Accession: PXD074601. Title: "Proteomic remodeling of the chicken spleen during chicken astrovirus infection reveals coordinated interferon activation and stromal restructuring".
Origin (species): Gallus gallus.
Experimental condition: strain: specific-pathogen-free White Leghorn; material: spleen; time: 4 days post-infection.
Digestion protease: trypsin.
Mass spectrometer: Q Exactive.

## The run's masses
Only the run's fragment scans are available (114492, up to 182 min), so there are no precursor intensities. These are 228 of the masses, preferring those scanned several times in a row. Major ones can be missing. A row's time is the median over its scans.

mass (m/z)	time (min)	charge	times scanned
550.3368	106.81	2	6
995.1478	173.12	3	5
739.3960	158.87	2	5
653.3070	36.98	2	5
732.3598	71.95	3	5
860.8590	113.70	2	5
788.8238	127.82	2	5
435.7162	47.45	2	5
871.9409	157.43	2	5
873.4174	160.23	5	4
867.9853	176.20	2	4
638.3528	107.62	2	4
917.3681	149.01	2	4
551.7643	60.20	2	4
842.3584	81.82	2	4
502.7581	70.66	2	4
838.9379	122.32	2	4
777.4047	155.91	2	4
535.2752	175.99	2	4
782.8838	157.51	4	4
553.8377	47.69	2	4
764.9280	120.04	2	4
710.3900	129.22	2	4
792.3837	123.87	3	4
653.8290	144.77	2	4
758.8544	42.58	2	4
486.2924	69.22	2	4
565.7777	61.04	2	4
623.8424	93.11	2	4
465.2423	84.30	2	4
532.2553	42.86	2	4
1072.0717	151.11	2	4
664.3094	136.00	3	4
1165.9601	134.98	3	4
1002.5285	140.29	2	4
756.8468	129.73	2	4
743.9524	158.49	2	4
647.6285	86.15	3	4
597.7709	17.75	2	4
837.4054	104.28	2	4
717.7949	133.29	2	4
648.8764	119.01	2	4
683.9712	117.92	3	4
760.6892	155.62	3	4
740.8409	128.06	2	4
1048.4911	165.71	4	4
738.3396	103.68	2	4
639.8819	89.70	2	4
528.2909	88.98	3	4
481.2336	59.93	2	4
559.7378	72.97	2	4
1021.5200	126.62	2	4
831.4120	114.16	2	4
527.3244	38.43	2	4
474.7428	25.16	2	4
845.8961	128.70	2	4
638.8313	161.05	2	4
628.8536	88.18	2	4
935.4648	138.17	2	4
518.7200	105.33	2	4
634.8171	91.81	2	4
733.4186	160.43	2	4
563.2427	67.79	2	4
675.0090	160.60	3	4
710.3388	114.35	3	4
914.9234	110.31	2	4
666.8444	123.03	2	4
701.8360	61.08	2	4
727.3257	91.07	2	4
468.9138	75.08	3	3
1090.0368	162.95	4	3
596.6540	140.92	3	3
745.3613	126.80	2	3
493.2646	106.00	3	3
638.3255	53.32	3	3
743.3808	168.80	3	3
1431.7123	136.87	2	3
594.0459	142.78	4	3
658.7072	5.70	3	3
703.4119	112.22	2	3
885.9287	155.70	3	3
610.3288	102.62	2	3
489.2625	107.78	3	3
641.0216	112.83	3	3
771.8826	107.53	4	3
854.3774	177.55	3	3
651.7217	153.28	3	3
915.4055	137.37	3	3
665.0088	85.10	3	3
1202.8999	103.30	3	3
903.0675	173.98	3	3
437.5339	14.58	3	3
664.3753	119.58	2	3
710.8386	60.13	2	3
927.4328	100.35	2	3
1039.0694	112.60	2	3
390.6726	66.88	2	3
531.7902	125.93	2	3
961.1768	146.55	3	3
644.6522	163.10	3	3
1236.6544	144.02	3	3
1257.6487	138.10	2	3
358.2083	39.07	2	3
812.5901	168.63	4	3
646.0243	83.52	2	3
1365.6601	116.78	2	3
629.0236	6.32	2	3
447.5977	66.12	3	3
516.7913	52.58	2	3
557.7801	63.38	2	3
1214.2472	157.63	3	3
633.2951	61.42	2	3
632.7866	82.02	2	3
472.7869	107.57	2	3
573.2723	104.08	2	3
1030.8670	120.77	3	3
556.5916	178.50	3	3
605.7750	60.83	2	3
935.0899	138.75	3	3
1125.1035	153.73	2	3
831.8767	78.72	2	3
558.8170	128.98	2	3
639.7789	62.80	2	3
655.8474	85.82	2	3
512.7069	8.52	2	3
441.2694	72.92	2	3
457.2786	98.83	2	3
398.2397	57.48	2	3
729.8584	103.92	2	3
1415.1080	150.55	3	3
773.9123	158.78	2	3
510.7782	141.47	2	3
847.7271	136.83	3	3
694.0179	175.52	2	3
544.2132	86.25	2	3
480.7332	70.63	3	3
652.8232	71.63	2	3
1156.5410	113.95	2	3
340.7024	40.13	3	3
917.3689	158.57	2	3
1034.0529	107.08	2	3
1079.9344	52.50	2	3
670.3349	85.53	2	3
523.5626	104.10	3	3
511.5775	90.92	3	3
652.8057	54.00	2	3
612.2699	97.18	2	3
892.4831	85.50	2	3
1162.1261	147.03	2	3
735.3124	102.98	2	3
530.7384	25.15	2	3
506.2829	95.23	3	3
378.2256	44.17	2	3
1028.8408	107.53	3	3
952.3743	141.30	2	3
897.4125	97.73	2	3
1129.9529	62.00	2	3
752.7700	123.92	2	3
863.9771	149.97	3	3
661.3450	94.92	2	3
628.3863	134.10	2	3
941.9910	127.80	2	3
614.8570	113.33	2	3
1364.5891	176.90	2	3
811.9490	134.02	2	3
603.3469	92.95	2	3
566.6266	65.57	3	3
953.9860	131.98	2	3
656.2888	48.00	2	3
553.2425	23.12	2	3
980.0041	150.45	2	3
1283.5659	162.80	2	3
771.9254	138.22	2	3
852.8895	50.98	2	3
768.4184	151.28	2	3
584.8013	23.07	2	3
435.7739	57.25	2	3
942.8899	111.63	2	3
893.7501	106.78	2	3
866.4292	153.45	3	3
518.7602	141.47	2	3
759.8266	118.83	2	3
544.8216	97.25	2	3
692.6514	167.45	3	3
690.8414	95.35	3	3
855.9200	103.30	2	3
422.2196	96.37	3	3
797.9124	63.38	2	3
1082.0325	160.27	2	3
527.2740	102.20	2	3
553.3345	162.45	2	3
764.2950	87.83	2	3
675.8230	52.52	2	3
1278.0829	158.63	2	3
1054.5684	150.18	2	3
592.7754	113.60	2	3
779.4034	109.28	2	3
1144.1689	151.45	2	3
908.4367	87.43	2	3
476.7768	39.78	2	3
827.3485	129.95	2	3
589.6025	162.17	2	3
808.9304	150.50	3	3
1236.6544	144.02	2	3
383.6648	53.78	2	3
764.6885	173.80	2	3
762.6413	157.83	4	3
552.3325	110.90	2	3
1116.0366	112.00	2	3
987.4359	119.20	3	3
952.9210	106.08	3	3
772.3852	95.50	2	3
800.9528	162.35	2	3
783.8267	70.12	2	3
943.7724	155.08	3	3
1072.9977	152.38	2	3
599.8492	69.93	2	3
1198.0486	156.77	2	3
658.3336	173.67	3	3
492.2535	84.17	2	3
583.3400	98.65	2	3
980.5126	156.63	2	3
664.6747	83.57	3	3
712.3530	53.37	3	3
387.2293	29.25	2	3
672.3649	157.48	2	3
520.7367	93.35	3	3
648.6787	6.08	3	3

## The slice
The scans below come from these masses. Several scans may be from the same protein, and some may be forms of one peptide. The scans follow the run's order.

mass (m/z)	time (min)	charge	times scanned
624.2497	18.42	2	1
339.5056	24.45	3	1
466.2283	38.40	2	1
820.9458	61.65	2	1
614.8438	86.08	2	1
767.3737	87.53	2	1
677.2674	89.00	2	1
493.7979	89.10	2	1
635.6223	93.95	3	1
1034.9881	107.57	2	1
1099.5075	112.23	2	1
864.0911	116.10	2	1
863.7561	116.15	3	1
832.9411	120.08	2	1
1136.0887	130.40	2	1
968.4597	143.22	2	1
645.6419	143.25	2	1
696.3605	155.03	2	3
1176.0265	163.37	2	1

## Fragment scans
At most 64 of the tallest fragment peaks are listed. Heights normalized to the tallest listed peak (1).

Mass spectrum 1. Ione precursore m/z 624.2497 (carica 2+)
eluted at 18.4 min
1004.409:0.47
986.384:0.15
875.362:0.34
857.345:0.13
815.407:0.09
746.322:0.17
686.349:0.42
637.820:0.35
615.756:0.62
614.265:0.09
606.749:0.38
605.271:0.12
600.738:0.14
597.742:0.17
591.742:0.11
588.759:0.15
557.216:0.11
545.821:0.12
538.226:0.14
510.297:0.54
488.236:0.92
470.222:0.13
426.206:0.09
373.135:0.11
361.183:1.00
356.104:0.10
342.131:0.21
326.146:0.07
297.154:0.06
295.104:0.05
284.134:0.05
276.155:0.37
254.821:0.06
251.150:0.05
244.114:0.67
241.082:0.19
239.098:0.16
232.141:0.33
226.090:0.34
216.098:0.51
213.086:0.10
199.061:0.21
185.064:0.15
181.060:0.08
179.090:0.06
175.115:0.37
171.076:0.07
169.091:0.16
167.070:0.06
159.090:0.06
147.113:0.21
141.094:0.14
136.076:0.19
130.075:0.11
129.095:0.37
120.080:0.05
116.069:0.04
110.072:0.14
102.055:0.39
Match: NEEEEEPDEK, 99%
Protein: WW domain-binding protein 4 (WBP4, Q5F457)
Fragment assignments: {"147.113": "y1", "276.155": "y2", "488.236": "y4", "746.322": "y6", "875.362": "y7", "1004.409": "y8", "373.135": "b3", "470.222": "y4-H2O", "857.345": "y7-H2O", "986.384": "y8-H2O", "356.104": "b3-NH3", "216.098": "a2", "342.131": "int. EPD", "102.055": "E immonium"}

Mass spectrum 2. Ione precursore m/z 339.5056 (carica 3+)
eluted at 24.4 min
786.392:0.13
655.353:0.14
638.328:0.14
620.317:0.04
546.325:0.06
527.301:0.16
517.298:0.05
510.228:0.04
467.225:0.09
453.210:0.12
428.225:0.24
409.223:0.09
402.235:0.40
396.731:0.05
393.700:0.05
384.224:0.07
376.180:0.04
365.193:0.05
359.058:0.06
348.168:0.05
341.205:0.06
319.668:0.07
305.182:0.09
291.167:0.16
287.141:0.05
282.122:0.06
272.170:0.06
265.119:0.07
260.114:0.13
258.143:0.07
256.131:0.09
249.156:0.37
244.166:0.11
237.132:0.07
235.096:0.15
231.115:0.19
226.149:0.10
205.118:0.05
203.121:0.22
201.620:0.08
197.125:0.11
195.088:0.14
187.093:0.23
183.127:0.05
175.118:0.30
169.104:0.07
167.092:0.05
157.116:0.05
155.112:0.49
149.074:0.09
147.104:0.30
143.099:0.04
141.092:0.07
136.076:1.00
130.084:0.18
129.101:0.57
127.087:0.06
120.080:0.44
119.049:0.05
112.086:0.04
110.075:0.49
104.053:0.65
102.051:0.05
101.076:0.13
Match: VMMQVHGSK, 99%
Protein: Solute carrier family 25 member 24 (SLC25A24, A0A3Q2TTG3)
Fragment assignments: {"291.167": "y3", "428.225": "y4", "655.353": "y6", "786.392": "y7", "393.700": "y7++", "231.115": "b2", "129.101": "y1-H2O", "130.084": "y1-NH3", "638.328": "y6-NH3", "319.668": "y6-NH3++", "203.121": "a2", "282.122": "int. HGS", "365.193": "int. QVH", "104.053": "M immonium"}

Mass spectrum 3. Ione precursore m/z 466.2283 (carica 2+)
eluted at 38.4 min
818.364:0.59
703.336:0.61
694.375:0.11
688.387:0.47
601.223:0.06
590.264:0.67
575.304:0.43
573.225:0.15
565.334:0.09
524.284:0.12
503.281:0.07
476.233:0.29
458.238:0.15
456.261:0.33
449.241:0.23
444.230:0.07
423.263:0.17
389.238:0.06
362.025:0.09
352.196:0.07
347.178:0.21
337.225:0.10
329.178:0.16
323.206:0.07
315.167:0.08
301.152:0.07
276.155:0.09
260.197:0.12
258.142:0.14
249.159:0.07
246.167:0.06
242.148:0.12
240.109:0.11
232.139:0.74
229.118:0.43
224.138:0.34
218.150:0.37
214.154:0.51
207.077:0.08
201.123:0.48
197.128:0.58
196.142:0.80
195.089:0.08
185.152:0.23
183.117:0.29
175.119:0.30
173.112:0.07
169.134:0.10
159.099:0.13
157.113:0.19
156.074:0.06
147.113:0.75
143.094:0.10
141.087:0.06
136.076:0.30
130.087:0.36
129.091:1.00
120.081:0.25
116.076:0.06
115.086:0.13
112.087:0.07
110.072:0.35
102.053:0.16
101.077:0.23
Match: LDLNEDGR, 98%
Protein: Solute carrier family 25 member 24 (SLC25A24, A0A3Q2TTG3)
Fragment assignments: {"175.119": "y1", "232.139": "y2", "703.336": "y6", "818.364": "y7", "229.118": "b2", "573.225": "y5-NH3", "201.123": "a2", "112.087": "R-NH3 immonium"}

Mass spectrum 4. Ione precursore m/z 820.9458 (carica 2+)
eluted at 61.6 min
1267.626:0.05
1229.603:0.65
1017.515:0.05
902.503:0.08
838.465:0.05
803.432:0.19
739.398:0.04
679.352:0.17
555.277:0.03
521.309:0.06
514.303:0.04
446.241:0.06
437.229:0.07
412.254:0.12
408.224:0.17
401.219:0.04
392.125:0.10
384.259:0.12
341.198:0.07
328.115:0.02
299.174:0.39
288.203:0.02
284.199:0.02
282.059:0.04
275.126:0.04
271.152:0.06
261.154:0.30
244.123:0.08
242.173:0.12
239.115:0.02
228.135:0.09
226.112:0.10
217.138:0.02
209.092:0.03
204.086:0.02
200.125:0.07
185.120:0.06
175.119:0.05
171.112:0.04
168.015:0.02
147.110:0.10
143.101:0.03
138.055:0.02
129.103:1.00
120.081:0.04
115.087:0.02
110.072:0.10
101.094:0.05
Match: LGIKPDDVGPSSTLNK, 99%
Protein: WW domain-binding protein 4 (WBP4, Q5F457)
Fragment assignments: {"147.110": "y1", "261.154": "y2", "803.432": "y8", "902.503": "y9", "1017.515": "y10", "1229.603": "y12", "679.352": "y13++", "171.112": "b2", "284.199": "b3", "739.398": "b7", "838.465": "b8", "129.103": "y1-H2O", "328.115": "int. PDD"}

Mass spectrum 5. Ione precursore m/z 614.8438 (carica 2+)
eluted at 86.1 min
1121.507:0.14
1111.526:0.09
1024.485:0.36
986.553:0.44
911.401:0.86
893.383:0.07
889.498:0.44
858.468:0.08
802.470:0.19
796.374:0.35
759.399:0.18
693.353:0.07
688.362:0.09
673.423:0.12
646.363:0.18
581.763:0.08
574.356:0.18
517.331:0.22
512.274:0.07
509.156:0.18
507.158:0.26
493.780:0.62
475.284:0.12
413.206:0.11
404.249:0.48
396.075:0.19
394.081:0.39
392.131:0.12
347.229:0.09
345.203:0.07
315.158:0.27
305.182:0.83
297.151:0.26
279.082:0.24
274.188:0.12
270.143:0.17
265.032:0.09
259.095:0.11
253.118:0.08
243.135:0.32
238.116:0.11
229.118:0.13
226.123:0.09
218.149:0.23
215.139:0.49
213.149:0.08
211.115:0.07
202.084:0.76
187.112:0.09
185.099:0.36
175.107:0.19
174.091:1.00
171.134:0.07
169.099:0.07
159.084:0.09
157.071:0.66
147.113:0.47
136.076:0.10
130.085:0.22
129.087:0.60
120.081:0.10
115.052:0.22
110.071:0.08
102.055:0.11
Match: IEPSEVVQSLK, 99%
Protein: Solute carrier family 25 member 24 (SLC25A24, A0A3Q2TTG3)
Fragment assignments: {"147.113": "y1", "347.229": "y3", "475.284": "y4", "574.356": "y5", "673.423": "y6", "802.470": "y7", "889.498": "y8", "986.553": "y9", "493.780": "y9++", "243.135": "b2", "130.085": "y1-NH3", "215.139": "a2", "413.206": "int. PSEV", "512.274": "int. PSEVV", "102.055": "E immonium"}

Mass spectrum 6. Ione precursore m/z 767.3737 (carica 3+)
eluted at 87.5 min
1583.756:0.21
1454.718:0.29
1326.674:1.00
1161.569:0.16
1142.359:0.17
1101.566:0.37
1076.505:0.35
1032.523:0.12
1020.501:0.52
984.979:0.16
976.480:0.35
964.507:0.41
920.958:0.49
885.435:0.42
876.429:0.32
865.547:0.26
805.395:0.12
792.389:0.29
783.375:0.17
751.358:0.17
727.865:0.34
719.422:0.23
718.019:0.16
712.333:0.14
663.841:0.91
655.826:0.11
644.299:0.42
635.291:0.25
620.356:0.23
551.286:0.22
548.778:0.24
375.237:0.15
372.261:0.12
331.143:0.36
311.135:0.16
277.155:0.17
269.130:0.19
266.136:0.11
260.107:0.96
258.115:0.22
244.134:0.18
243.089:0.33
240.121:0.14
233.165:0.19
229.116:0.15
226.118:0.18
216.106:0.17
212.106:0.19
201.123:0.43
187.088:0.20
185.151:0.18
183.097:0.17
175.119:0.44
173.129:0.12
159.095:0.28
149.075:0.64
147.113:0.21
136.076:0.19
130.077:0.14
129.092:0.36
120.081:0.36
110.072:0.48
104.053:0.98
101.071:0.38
Match: MQAQASVEGAPQHNMVGLFQR selected as M+1, 99%
Protein: Solute carrier family 25 member 24 (SLC25A24, A0A3Q2TTG3)
Fragment assignments: {"175.119": "y1", "620.356": "y5", "719.422": "y6", "964.507": "y8", "1101.566": "y9", "551.286": "y9++", "1326.674": "y11", "663.841": "y11++", "1454.718": "y13", "727.865": "y13++", "1583.756": "y14", "792.389": "y14++", "885.435": "y16++", "920.958": "y17++", "984.979": "y18++", "1020.501": "y19++", "260.107": "b2", "331.143": "b3", "783.375": "y14-H2O++", "876.429": "y16-H2O++", "976.480": "y18-NH3++", "226.118": "int. PQ", "101.071": "Q immonium", "104.053": "M immonium", "110.072": "H immonium", "120.081": "F immonium"}

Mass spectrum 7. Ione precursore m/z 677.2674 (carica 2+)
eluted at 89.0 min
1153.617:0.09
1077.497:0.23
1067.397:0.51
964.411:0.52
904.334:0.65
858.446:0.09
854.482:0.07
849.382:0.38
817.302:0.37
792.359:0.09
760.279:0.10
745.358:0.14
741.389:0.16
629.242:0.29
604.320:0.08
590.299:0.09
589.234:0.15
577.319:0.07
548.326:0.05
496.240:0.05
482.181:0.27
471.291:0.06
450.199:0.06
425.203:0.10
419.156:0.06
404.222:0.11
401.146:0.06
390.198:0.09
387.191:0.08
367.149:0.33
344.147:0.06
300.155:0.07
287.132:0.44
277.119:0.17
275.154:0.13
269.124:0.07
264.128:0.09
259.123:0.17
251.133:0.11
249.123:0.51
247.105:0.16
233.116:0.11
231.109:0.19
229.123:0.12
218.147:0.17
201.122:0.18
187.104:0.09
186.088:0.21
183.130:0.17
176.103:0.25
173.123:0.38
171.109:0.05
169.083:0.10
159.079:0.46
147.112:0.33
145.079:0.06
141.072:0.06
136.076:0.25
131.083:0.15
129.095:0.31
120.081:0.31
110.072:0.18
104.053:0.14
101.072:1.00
Match: TGQYSGMFDC(mmts)AK, 99%
Protein: Solute carrier family 25 member 24 (SLC25A24, A0A3Q2TTG3)
Fragment assignments: {"147.112": "y1", "218.147": "y2", "367.149": "y3", "482.181": "y4", "629.242": "y5", "760.279": "y6", "817.302": "y7", "904.334": "y8", "1067.397": "y9", "159.079": "b2", "287.132": "b3", "450.199": "b4", "201.122": "y2-NH3", "589.234": "y10-H2O++", "269.124": "b3-H2O", "131.083": "a2", "186.088": "int. GQ", "101.072": "Q immonium", "104.053": "M immonium", "120.081": "F immonium", "136.076": "Y immonium"}

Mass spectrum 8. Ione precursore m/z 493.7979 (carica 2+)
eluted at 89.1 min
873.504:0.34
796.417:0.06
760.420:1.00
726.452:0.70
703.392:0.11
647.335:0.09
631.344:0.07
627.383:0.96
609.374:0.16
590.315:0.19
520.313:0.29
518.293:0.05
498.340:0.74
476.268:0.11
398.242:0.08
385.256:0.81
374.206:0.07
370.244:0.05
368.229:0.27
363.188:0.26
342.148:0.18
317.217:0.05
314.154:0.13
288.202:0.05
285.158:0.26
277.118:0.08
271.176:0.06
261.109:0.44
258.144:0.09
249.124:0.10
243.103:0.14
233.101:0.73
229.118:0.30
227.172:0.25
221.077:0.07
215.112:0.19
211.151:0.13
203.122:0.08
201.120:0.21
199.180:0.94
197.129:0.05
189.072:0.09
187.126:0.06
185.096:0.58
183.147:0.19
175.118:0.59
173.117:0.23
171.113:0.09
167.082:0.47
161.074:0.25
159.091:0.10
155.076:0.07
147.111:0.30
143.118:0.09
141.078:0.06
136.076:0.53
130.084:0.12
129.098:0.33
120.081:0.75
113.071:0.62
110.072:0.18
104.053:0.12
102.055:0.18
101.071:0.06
Match: ILGINISEK, 99%
Protein: Solute carrier family 25 member 24 (SLC25A24, A0A3Q2TTG3)
Fragment assignments: {"147.111": "y1", "363.188": "y3", "476.268": "y4", "590.315": "y5", "703.392": "y6", "760.420": "y7", "873.504": "y8", "227.172": "b2", "130.084": "y1-NH3", "258.144": "y2-H2O", "199.180": "a2", "102.055": "E immonium"}

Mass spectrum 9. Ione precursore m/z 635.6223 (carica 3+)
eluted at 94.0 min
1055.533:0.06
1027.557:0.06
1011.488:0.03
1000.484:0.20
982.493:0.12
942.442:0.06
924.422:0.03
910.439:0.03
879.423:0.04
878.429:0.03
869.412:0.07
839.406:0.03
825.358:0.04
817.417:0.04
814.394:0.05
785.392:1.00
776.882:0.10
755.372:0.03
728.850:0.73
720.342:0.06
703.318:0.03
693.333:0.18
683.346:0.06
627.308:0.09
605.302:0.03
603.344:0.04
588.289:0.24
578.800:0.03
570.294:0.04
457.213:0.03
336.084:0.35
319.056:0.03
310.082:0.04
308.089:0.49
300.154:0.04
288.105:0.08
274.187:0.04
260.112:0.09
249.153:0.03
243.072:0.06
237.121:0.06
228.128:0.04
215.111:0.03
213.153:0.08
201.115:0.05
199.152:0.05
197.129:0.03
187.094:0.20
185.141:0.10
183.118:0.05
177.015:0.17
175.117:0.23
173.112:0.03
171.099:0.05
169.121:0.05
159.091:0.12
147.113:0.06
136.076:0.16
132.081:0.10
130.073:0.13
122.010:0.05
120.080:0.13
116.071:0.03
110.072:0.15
Match: C(mmts)WIADNRPSIDFHER, 99%
Protein: WW domain-binding protein 4 (WBP4, Q5F457)
Fragment assignments: {"175.117": "y1", "588.289": "y4", "703.318": "y5", "1000.484": "y8", "578.800": "y9++", "693.333": "y11++", "728.850": "y12++", "785.392": "y13++", "878.429": "y14++", "336.084": "b2", "627.308": "y10-NH3++", "720.342": "y12-NH3++", "776.882": "y13-NH3++", "122.010": "a1", "308.089": "a2", "300.154": "int. IAD", "457.213": "int. ADNR", "110.072": "H immonium", "120.080": "F immonium", "159.091": "W immonium"}

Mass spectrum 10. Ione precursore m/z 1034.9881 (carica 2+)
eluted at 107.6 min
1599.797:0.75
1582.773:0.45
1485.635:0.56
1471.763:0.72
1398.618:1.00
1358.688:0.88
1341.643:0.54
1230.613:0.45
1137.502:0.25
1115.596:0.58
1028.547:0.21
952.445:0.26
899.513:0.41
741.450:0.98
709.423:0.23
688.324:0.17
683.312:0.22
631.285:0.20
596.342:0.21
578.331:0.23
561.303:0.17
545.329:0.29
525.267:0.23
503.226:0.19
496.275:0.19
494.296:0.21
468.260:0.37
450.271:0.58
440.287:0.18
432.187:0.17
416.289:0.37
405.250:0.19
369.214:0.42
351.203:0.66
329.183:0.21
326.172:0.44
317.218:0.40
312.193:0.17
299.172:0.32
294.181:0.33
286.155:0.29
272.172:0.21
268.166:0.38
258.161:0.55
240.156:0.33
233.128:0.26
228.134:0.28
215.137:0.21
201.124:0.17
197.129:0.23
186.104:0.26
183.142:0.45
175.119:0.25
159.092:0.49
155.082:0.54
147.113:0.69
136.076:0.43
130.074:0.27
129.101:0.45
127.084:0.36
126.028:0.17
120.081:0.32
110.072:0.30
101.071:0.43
Match: WVQGLSPEGYTYYYNTK, 85%
Protein: WW domain-binding protein 4 (WBP4, Q5F457)
Fragment assignments: {"147.113": "y1", "525.267": "y4", "688.324": "y5", "952.445": "y7", "1398.618": "y11", "1485.635": "y12", "286.155": "b2", "129.101": "y1-H2O", "258.161": "a2", "101.071": "Q immonium", "136.076": "Y immonium", "159.092": "W immonium"}

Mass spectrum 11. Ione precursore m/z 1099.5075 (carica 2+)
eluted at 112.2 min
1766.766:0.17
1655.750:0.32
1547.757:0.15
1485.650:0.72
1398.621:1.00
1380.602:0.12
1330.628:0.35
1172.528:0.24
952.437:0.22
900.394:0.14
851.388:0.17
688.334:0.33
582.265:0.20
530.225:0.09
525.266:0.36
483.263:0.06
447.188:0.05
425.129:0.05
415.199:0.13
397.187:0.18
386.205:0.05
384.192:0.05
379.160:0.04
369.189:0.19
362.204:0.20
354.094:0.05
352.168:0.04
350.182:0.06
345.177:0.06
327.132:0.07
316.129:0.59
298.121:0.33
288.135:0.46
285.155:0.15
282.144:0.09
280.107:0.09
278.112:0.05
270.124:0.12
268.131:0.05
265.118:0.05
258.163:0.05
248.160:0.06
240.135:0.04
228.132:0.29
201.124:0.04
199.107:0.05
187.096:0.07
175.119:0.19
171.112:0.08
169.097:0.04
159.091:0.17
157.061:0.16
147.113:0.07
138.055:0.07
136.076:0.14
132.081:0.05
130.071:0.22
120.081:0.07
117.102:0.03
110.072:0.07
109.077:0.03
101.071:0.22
Against scan 10, this peptide measures about 129.04 Da heavier. The peaks in common include scan 10's y1, y4, y5, y7, y11 and y12. Moved by the same mass: that scan's b2 to 415.199 (b3 here).
Match: EWVQGLSPEGYTYYYNTK, 99%
Protein: WW domain-binding protein 4 (WBP4, Q5F457)
Fragment assignments: {"147.113": "y1", "248.160": "y2", "362.204": "y3", "525.266": "y4", "688.334": "y5", "851.388": "y6", "952.437": "y7", "1172.528": "y9", "1398.621": "y11", "1485.650": "y12", "1655.750": "y14", "316.129": "b2", "415.199": "b3", "345.177": "y3-NH3", "1380.602": "y11-H2O", "298.121": "b2-H2O", "397.187": "b3-H2O", "582.265": "b5-H2O", "288.135": "a2", "171.112": "int. GL", "201.124": "int. LS", "228.132": "int. VQ", "265.118": "int. YT", "278.112": "int. YN", "285.155": "int. VQG", "327.132": "int. YY", "379.160": "int. YNT", "386.205": "int. QGLS", "447.188": "int. PEGY", "101.071": "Q immonium", "136.076": "Y immonium", "159.091": "W immonium"}

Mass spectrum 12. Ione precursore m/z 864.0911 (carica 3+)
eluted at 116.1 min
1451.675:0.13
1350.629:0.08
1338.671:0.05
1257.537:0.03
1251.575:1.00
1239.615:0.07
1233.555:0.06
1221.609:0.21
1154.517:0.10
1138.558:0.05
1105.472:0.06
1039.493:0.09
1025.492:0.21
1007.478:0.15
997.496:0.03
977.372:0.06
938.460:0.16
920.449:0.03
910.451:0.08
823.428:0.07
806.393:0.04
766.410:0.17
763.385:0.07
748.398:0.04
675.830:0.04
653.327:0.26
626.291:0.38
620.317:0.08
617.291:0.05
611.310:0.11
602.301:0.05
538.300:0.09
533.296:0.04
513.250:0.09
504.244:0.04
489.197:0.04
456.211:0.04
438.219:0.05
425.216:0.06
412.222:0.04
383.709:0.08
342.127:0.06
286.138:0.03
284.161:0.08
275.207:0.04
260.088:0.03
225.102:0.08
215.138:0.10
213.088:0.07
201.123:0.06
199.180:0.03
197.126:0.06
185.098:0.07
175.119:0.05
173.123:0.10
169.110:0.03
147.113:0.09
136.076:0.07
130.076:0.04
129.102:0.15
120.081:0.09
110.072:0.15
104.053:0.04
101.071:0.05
Match: HSTVLDIGDSLTVPDEFTEEEKK selected as M+1, 99%
Protein: Solute carrier family 25 member 24 (SLC25A24, A0A3Q2TTG3)
Fragment assignments: {"147.113": "y1", "275.207": "y2", "533.296": "y4", "763.385": "y6", "910.451": "y7", "1039.493": "y8", "1154.517": "y9", "1251.575": "y10", "626.291": "y10++", "1350.629": "y11", "675.830": "y11++", "1451.675": "y12", "225.102": "b2", "425.216": "b4", "538.300": "b5", "653.327": "b6", "766.410": "b7", "383.709": "b7++", "823.428": "b8", "412.222": "b8++", "938.460": "b9", "1025.492": "b10", "513.250": "b10++", "1239.615": "b12", "620.317": "b12++", "129.102": "y1-H2O", "1233.555": "y10-H2O", "617.291": "y10-H2O++", "748.398": "b7-H2O", "920.449": "b9-H2O", "1007.478": "b10-H2O", "504.244": "b10-H2O++", "1221.609": "b12-H2O", "611.310": "b12-H2O++", "997.496": "a10", "201.123": "int. TV", "213.088": "int. PD", "215.138": "int. LT", "260.088": "int. GDS", "286.138": "int. DIG", "342.127": "int. PDE", "489.197": "int. PDEF", "110.072": "H immonium", "120.081": "F immonium"}

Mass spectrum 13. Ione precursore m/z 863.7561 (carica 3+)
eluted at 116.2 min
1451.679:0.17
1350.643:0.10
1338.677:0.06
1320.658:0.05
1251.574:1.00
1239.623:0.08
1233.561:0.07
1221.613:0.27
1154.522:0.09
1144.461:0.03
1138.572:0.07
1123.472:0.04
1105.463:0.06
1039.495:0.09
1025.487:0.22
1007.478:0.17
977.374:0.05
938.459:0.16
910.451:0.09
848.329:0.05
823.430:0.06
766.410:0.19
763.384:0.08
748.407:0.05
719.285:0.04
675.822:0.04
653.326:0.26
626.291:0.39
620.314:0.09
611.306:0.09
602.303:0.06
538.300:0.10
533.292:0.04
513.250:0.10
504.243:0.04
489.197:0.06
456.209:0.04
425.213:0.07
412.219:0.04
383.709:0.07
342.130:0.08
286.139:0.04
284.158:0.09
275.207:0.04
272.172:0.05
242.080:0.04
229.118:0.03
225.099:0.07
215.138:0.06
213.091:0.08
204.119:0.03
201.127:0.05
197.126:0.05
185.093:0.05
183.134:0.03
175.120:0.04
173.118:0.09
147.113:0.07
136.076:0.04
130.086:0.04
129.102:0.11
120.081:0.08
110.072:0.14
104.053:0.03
Match: HSTVLDIGDSLTVPDEFTEEEKK, 99%
Protein: Solute carrier family 25 member 24 (SLC25A24, A0A3Q2TTG3)
Fragment assignments: {"147.113": "y1", "275.207": "y2", "533.292": "y4", "763.384": "y6", "910.451": "y7", "1039.495": "y8", "1154.522": "y9", "1251.574": "y10", "626.291": "y10++", "1350.643": "y11", "675.822": "y11++", "1451.679": "y12", "225.099": "b2", "425.213": "b4", "538.300": "b5", "653.326": "b6", "766.410": "b7", "383.709": "b7++", "823.430": "b8", "412.219": "b8++", "938.459": "b9", "1025.487": "b10", "513.250": "b10++", "1138.572": "b11", "1239.623": "b12", "620.314": "b12++", "129.102": "y1-H2O", "130.086": "y1-NH3", "1233.561": "y10-H2O", "1007.478": "b10-H2O", "504.243": "b10-H2O++", "1221.613": "b12-H2O", "611.306": "b12-H2O++", "215.138": "int. LT", "229.118": "int. LD", "286.139": "int. DIG", "342.130": "int. PDE", "489.197": "int. PDEF", "719.285": "int. PDEFTE", "110.072": "H immonium", "120.081": "F immonium"}

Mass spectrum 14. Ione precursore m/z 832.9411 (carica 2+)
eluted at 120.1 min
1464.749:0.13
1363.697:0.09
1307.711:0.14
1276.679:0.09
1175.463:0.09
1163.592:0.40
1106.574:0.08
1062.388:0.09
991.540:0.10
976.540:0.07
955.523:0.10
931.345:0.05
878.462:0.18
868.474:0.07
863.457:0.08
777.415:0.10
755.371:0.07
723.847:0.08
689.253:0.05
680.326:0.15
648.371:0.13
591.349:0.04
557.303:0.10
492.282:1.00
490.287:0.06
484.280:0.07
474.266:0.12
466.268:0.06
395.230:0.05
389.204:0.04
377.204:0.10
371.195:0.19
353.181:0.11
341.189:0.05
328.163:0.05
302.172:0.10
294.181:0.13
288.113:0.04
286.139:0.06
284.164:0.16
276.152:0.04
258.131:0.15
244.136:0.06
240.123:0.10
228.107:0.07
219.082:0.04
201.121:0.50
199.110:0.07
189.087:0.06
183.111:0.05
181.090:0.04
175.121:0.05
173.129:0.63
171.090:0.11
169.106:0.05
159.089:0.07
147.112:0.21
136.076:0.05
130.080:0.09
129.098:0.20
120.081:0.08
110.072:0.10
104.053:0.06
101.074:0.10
Match: TVTSLGDLTEGVPTFK, 99%
Protein: WW domain-binding protein 4 (WBP4, Q5F457)
Fragment assignments: {"147.112": "y1", "294.181": "y2", "395.230": "y3", "492.282": "y4", "591.349": "y5", "648.371": "y6", "777.415": "y7", "878.462": "y8", "991.540": "y9", "1106.574": "y10", "1163.592": "y11", "1276.679": "y12", "1363.697": "y13", "1464.749": "y14", "201.121": "b2", "302.172": "b3", "389.204": "b4", "474.266": "y4-H2O", "183.111": "b2-H2O", "284.164": "b3-H2O", "371.195": "b4-H2O", "484.280": "b5-H2O", "173.129": "a2", "189.087": "int. TS", "286.139": "int. LGD", "120.081": "F immonium"}

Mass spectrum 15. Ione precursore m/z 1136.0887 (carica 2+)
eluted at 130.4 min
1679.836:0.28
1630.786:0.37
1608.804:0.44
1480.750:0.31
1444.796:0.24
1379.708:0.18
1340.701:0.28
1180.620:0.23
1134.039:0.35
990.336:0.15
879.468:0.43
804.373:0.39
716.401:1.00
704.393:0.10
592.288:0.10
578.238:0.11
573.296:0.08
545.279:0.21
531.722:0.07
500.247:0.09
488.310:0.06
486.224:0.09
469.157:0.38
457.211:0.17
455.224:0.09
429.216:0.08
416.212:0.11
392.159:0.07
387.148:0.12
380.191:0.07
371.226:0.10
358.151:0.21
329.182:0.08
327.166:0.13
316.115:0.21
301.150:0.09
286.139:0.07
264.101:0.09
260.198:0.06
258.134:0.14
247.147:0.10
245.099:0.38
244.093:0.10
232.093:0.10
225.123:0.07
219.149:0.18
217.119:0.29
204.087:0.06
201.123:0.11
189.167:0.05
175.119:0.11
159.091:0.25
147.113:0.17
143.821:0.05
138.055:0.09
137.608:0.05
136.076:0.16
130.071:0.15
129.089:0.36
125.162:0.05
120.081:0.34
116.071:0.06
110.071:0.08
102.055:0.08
Match: FVSGSLAGATAQTSIYPMEVLK selected as M+1, 99%
Protein: Solute carrier family 25 member 24 (SLC25A24, A0A3Q2TTG3)
Fragment assignments: {"147.113": "y1", "260.198": "y2", "488.310": "y4", "716.401": "y6", "879.468": "y7", "1180.620": "y10", "1379.708": "y12", "1480.750": "y13", "1608.804": "y15", "1679.836": "y16", "247.147": "b2", "573.296": "b6-H2O", "219.149": "a2", "232.093": "int. SGS", "301.150": "int. TAQ", "329.182": "int. GSLA", "457.211": "int. PMEV", "102.055": "E immonium", "120.081": "F immonium", "136.076": "Y immonium"}

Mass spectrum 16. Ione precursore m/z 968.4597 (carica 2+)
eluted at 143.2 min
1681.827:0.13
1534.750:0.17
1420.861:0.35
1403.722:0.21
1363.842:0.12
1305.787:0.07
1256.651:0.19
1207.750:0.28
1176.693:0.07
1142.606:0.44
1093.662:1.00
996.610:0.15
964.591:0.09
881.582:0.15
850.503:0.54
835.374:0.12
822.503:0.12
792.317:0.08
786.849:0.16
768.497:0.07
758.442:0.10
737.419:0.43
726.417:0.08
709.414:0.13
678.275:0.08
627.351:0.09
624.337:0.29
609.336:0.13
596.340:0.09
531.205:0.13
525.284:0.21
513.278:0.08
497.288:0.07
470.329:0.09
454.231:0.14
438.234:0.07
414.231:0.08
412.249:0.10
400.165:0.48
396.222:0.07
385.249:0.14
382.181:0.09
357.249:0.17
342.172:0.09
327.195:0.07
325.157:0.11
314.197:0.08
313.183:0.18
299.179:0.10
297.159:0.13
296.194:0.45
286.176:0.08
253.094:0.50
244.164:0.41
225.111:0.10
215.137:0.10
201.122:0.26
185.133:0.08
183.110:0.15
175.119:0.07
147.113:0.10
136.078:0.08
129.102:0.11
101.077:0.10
Match: DHFMFNPATDIEEIVR selected as M+2, 90%
Protein: Solute carrier family 25 member 24 (SLC25A24, A0A3Q2TTG3)
Fragment assignments: {"175.119": "y1", "758.442": "y6", "1142.606": "y10", "1256.651": "y11", "1403.722": "y12", "1534.750": "y13", "1681.827": "y14", "253.094": "b2", "400.165": "b3", "531.205": "b4", "678.275": "b5", "792.317": "b6", "627.351": "y5-H2O"}

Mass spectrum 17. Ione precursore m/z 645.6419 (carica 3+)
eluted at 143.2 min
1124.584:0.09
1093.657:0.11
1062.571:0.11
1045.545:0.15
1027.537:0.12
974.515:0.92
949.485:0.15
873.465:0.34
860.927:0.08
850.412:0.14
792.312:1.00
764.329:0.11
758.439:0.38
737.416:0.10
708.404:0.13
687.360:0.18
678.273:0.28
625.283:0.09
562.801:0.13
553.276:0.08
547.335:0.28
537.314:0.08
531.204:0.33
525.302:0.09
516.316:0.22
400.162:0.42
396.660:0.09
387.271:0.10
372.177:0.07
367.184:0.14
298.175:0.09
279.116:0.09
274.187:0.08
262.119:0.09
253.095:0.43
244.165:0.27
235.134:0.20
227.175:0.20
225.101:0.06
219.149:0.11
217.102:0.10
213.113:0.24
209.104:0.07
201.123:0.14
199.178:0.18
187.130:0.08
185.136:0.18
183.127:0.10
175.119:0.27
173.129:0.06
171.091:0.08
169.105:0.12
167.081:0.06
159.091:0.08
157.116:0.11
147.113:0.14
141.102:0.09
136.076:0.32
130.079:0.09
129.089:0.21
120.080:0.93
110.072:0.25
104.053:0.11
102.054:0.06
Match: DHFMFNPATDIEEIVR selected as M+1, 99%
Protein: Solute carrier family 25 member 24 (SLC25A24, A0A3Q2TTG3)
Fragment assignments: {"175.119": "y1", "274.187": "y2", "387.271": "y3", "516.316": "y4", "758.439": "y6", "873.465": "y7", "974.515": "y8", "1045.545": "y9", "253.095": "b2", "400.162": "b3", "531.204": "b4", "678.273": "b5", "792.312": "b6", "396.660": "b6++", "1027.537": "y9-H2O", "1124.584": "y10-H2O", "562.801": "y10-H2O++", "225.101": "a2", "262.119": "int. FN", "279.116": "int. FM", "372.177": "int. IEE", "102.054": "E immonium", "104.053": "M immonium", "110.072": "H immonium", "120.080": "F immonium"}

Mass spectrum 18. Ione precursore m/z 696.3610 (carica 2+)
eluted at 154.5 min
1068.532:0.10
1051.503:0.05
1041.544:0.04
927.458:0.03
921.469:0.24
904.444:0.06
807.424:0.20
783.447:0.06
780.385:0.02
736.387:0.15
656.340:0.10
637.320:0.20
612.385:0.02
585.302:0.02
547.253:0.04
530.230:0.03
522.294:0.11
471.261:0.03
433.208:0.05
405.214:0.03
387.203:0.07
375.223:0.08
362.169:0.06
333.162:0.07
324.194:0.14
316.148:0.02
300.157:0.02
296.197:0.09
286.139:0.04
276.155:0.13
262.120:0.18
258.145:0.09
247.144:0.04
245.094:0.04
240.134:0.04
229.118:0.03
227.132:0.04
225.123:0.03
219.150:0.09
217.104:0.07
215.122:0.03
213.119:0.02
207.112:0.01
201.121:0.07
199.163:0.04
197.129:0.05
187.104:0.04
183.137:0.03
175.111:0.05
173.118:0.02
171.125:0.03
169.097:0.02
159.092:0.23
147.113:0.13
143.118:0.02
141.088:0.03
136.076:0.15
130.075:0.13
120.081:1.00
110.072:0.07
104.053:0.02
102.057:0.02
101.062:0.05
Match: DLGLWRLC(mmts)LEK, 45%
Protein: T-cell activation inhibitor, mitochondrial (TCAIM, A0A8V0YV39), if the peptide is right
Fragment assignments: {"147.113": "y1", "276.155": "y2", "807.424": "y6", "229.118": "b2", "286.139": "b3", "585.302": "b5", "201.121": "a2", "258.145": "a3", "159.092": "W immonium"}

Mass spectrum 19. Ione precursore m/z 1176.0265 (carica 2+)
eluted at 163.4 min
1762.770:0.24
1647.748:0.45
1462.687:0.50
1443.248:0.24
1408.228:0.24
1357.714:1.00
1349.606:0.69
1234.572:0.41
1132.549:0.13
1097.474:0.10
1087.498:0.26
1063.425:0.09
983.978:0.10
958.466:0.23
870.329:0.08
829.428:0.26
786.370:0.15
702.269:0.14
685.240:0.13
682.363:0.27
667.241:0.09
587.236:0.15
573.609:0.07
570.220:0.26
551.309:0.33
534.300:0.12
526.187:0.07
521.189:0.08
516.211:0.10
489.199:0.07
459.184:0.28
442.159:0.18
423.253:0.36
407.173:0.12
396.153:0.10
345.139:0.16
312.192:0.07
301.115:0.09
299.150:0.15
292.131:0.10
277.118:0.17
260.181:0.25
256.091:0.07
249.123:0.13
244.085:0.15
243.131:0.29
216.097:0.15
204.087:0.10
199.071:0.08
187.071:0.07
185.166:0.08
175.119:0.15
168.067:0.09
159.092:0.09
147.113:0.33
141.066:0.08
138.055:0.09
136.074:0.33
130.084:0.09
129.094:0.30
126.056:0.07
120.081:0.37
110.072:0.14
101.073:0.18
Match: AGDTNQDGQLDFEEFMQYLK selected as M+2, 99%
Protein: Solute carrier family 25 member 24 (SLC25A24, A0A3Q2TTG3)
Fragment assignments: {"147.113": "y1", "423.253": "y3", "551.309": "y4", "682.363": "y5", "829.428": "y6", "958.466": "y7", "1087.498": "y8", "1234.572": "y9", "1349.606": "y10", "1462.687": "y11", "1647.748": "y13", "1762.770": "y14", "345.139": "b4", "459.184": "b5", "587.236": "b6", "702.269": "b7", "130.084": "y1-NH3", "534.300": "y4-NH3", "442.159": "b5-NH3", "570.220": "b6-NH3", "685.240": "b7-NH3", "870.329": "b9-NH3", "216.097": "a3", "249.123": "int. FE-CO", "277.118": "int. FE", "292.131": "int. QY", "301.115": "int. QDG", "407.173": "int. FMQ", "521.189": "int. DFEE", "120.081": "F immonium", "136.074": "Y immonium"}

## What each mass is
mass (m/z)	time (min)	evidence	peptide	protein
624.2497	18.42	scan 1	NEEEEEPDEK	WBP4
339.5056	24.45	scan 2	VMMQVHGSK	SLC25A24
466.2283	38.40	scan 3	LDLNEDGR	SLC25A24
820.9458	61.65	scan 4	LGIKPDDVGPSSTLNK	WBP4
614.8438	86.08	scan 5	IEPSEVVQSLK	SLC25A24
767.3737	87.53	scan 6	MQAQASVEGAPQHNMVGLFQR selected as M+1	SLC25A24
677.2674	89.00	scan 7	TGQYSGMFDC(mmts)AK	SLC25A24
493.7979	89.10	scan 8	ILGINISEK	SLC25A24
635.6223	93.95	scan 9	C(mmts)WIADNRPSIDFHER	WBP4
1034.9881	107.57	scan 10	WVQGLSPEGYTYYYNTK	WBP4
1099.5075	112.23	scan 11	EWVQGLSPEGYTYYYNTK	WBP4
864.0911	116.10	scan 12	HSTVLDIGDSLTVPDEFTEEEKK selected as M+1	SLC25A24
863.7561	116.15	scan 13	HSTVLDIGDSLTVPDEFTEEEKK	SLC25A24
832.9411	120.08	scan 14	TVTSLGDLTEGVPTFK	WBP4
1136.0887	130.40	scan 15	FVSGSLAGATAQTSIYPMEVLK selected as M+1	SLC25A24
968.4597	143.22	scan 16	DHFMFNPATDIEEIVR selected as M+2	SLC25A24
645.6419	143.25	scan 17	DHFMFNPATDIEEIVR selected as M+1	SLC25A24
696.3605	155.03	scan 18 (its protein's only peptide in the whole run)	DLGLWRLC(mmts)LEK (only a guess)	TCAIM, if the peptide is right (rests on one peptide)
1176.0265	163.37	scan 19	AGDTNQDGQLDFEEFMQYLK selected as M+2	SLC25A24

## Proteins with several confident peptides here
- Scans 1, 4, 9, 10, 11 and 14: 6 peptides of WW domain-binding protein 4 (WBP4, Q5F457). These scans cover residues 18-32, 83-98, 139-156, 323-332 and 364-379 of its 398 residues.
- Scans 2, 3, 5, 6, 7, 8, 12, 13, 15, 16, 17 and 19: 10 peptides of Solute carrier family 25 member 24 (SLC25A24, A0A3Q2TTG3). These scans cover residues 31-38, 66-85, 106-125, 149-164, 168-190, 220-228, 292-313, 321-332 and 413-433 of its 475 residues.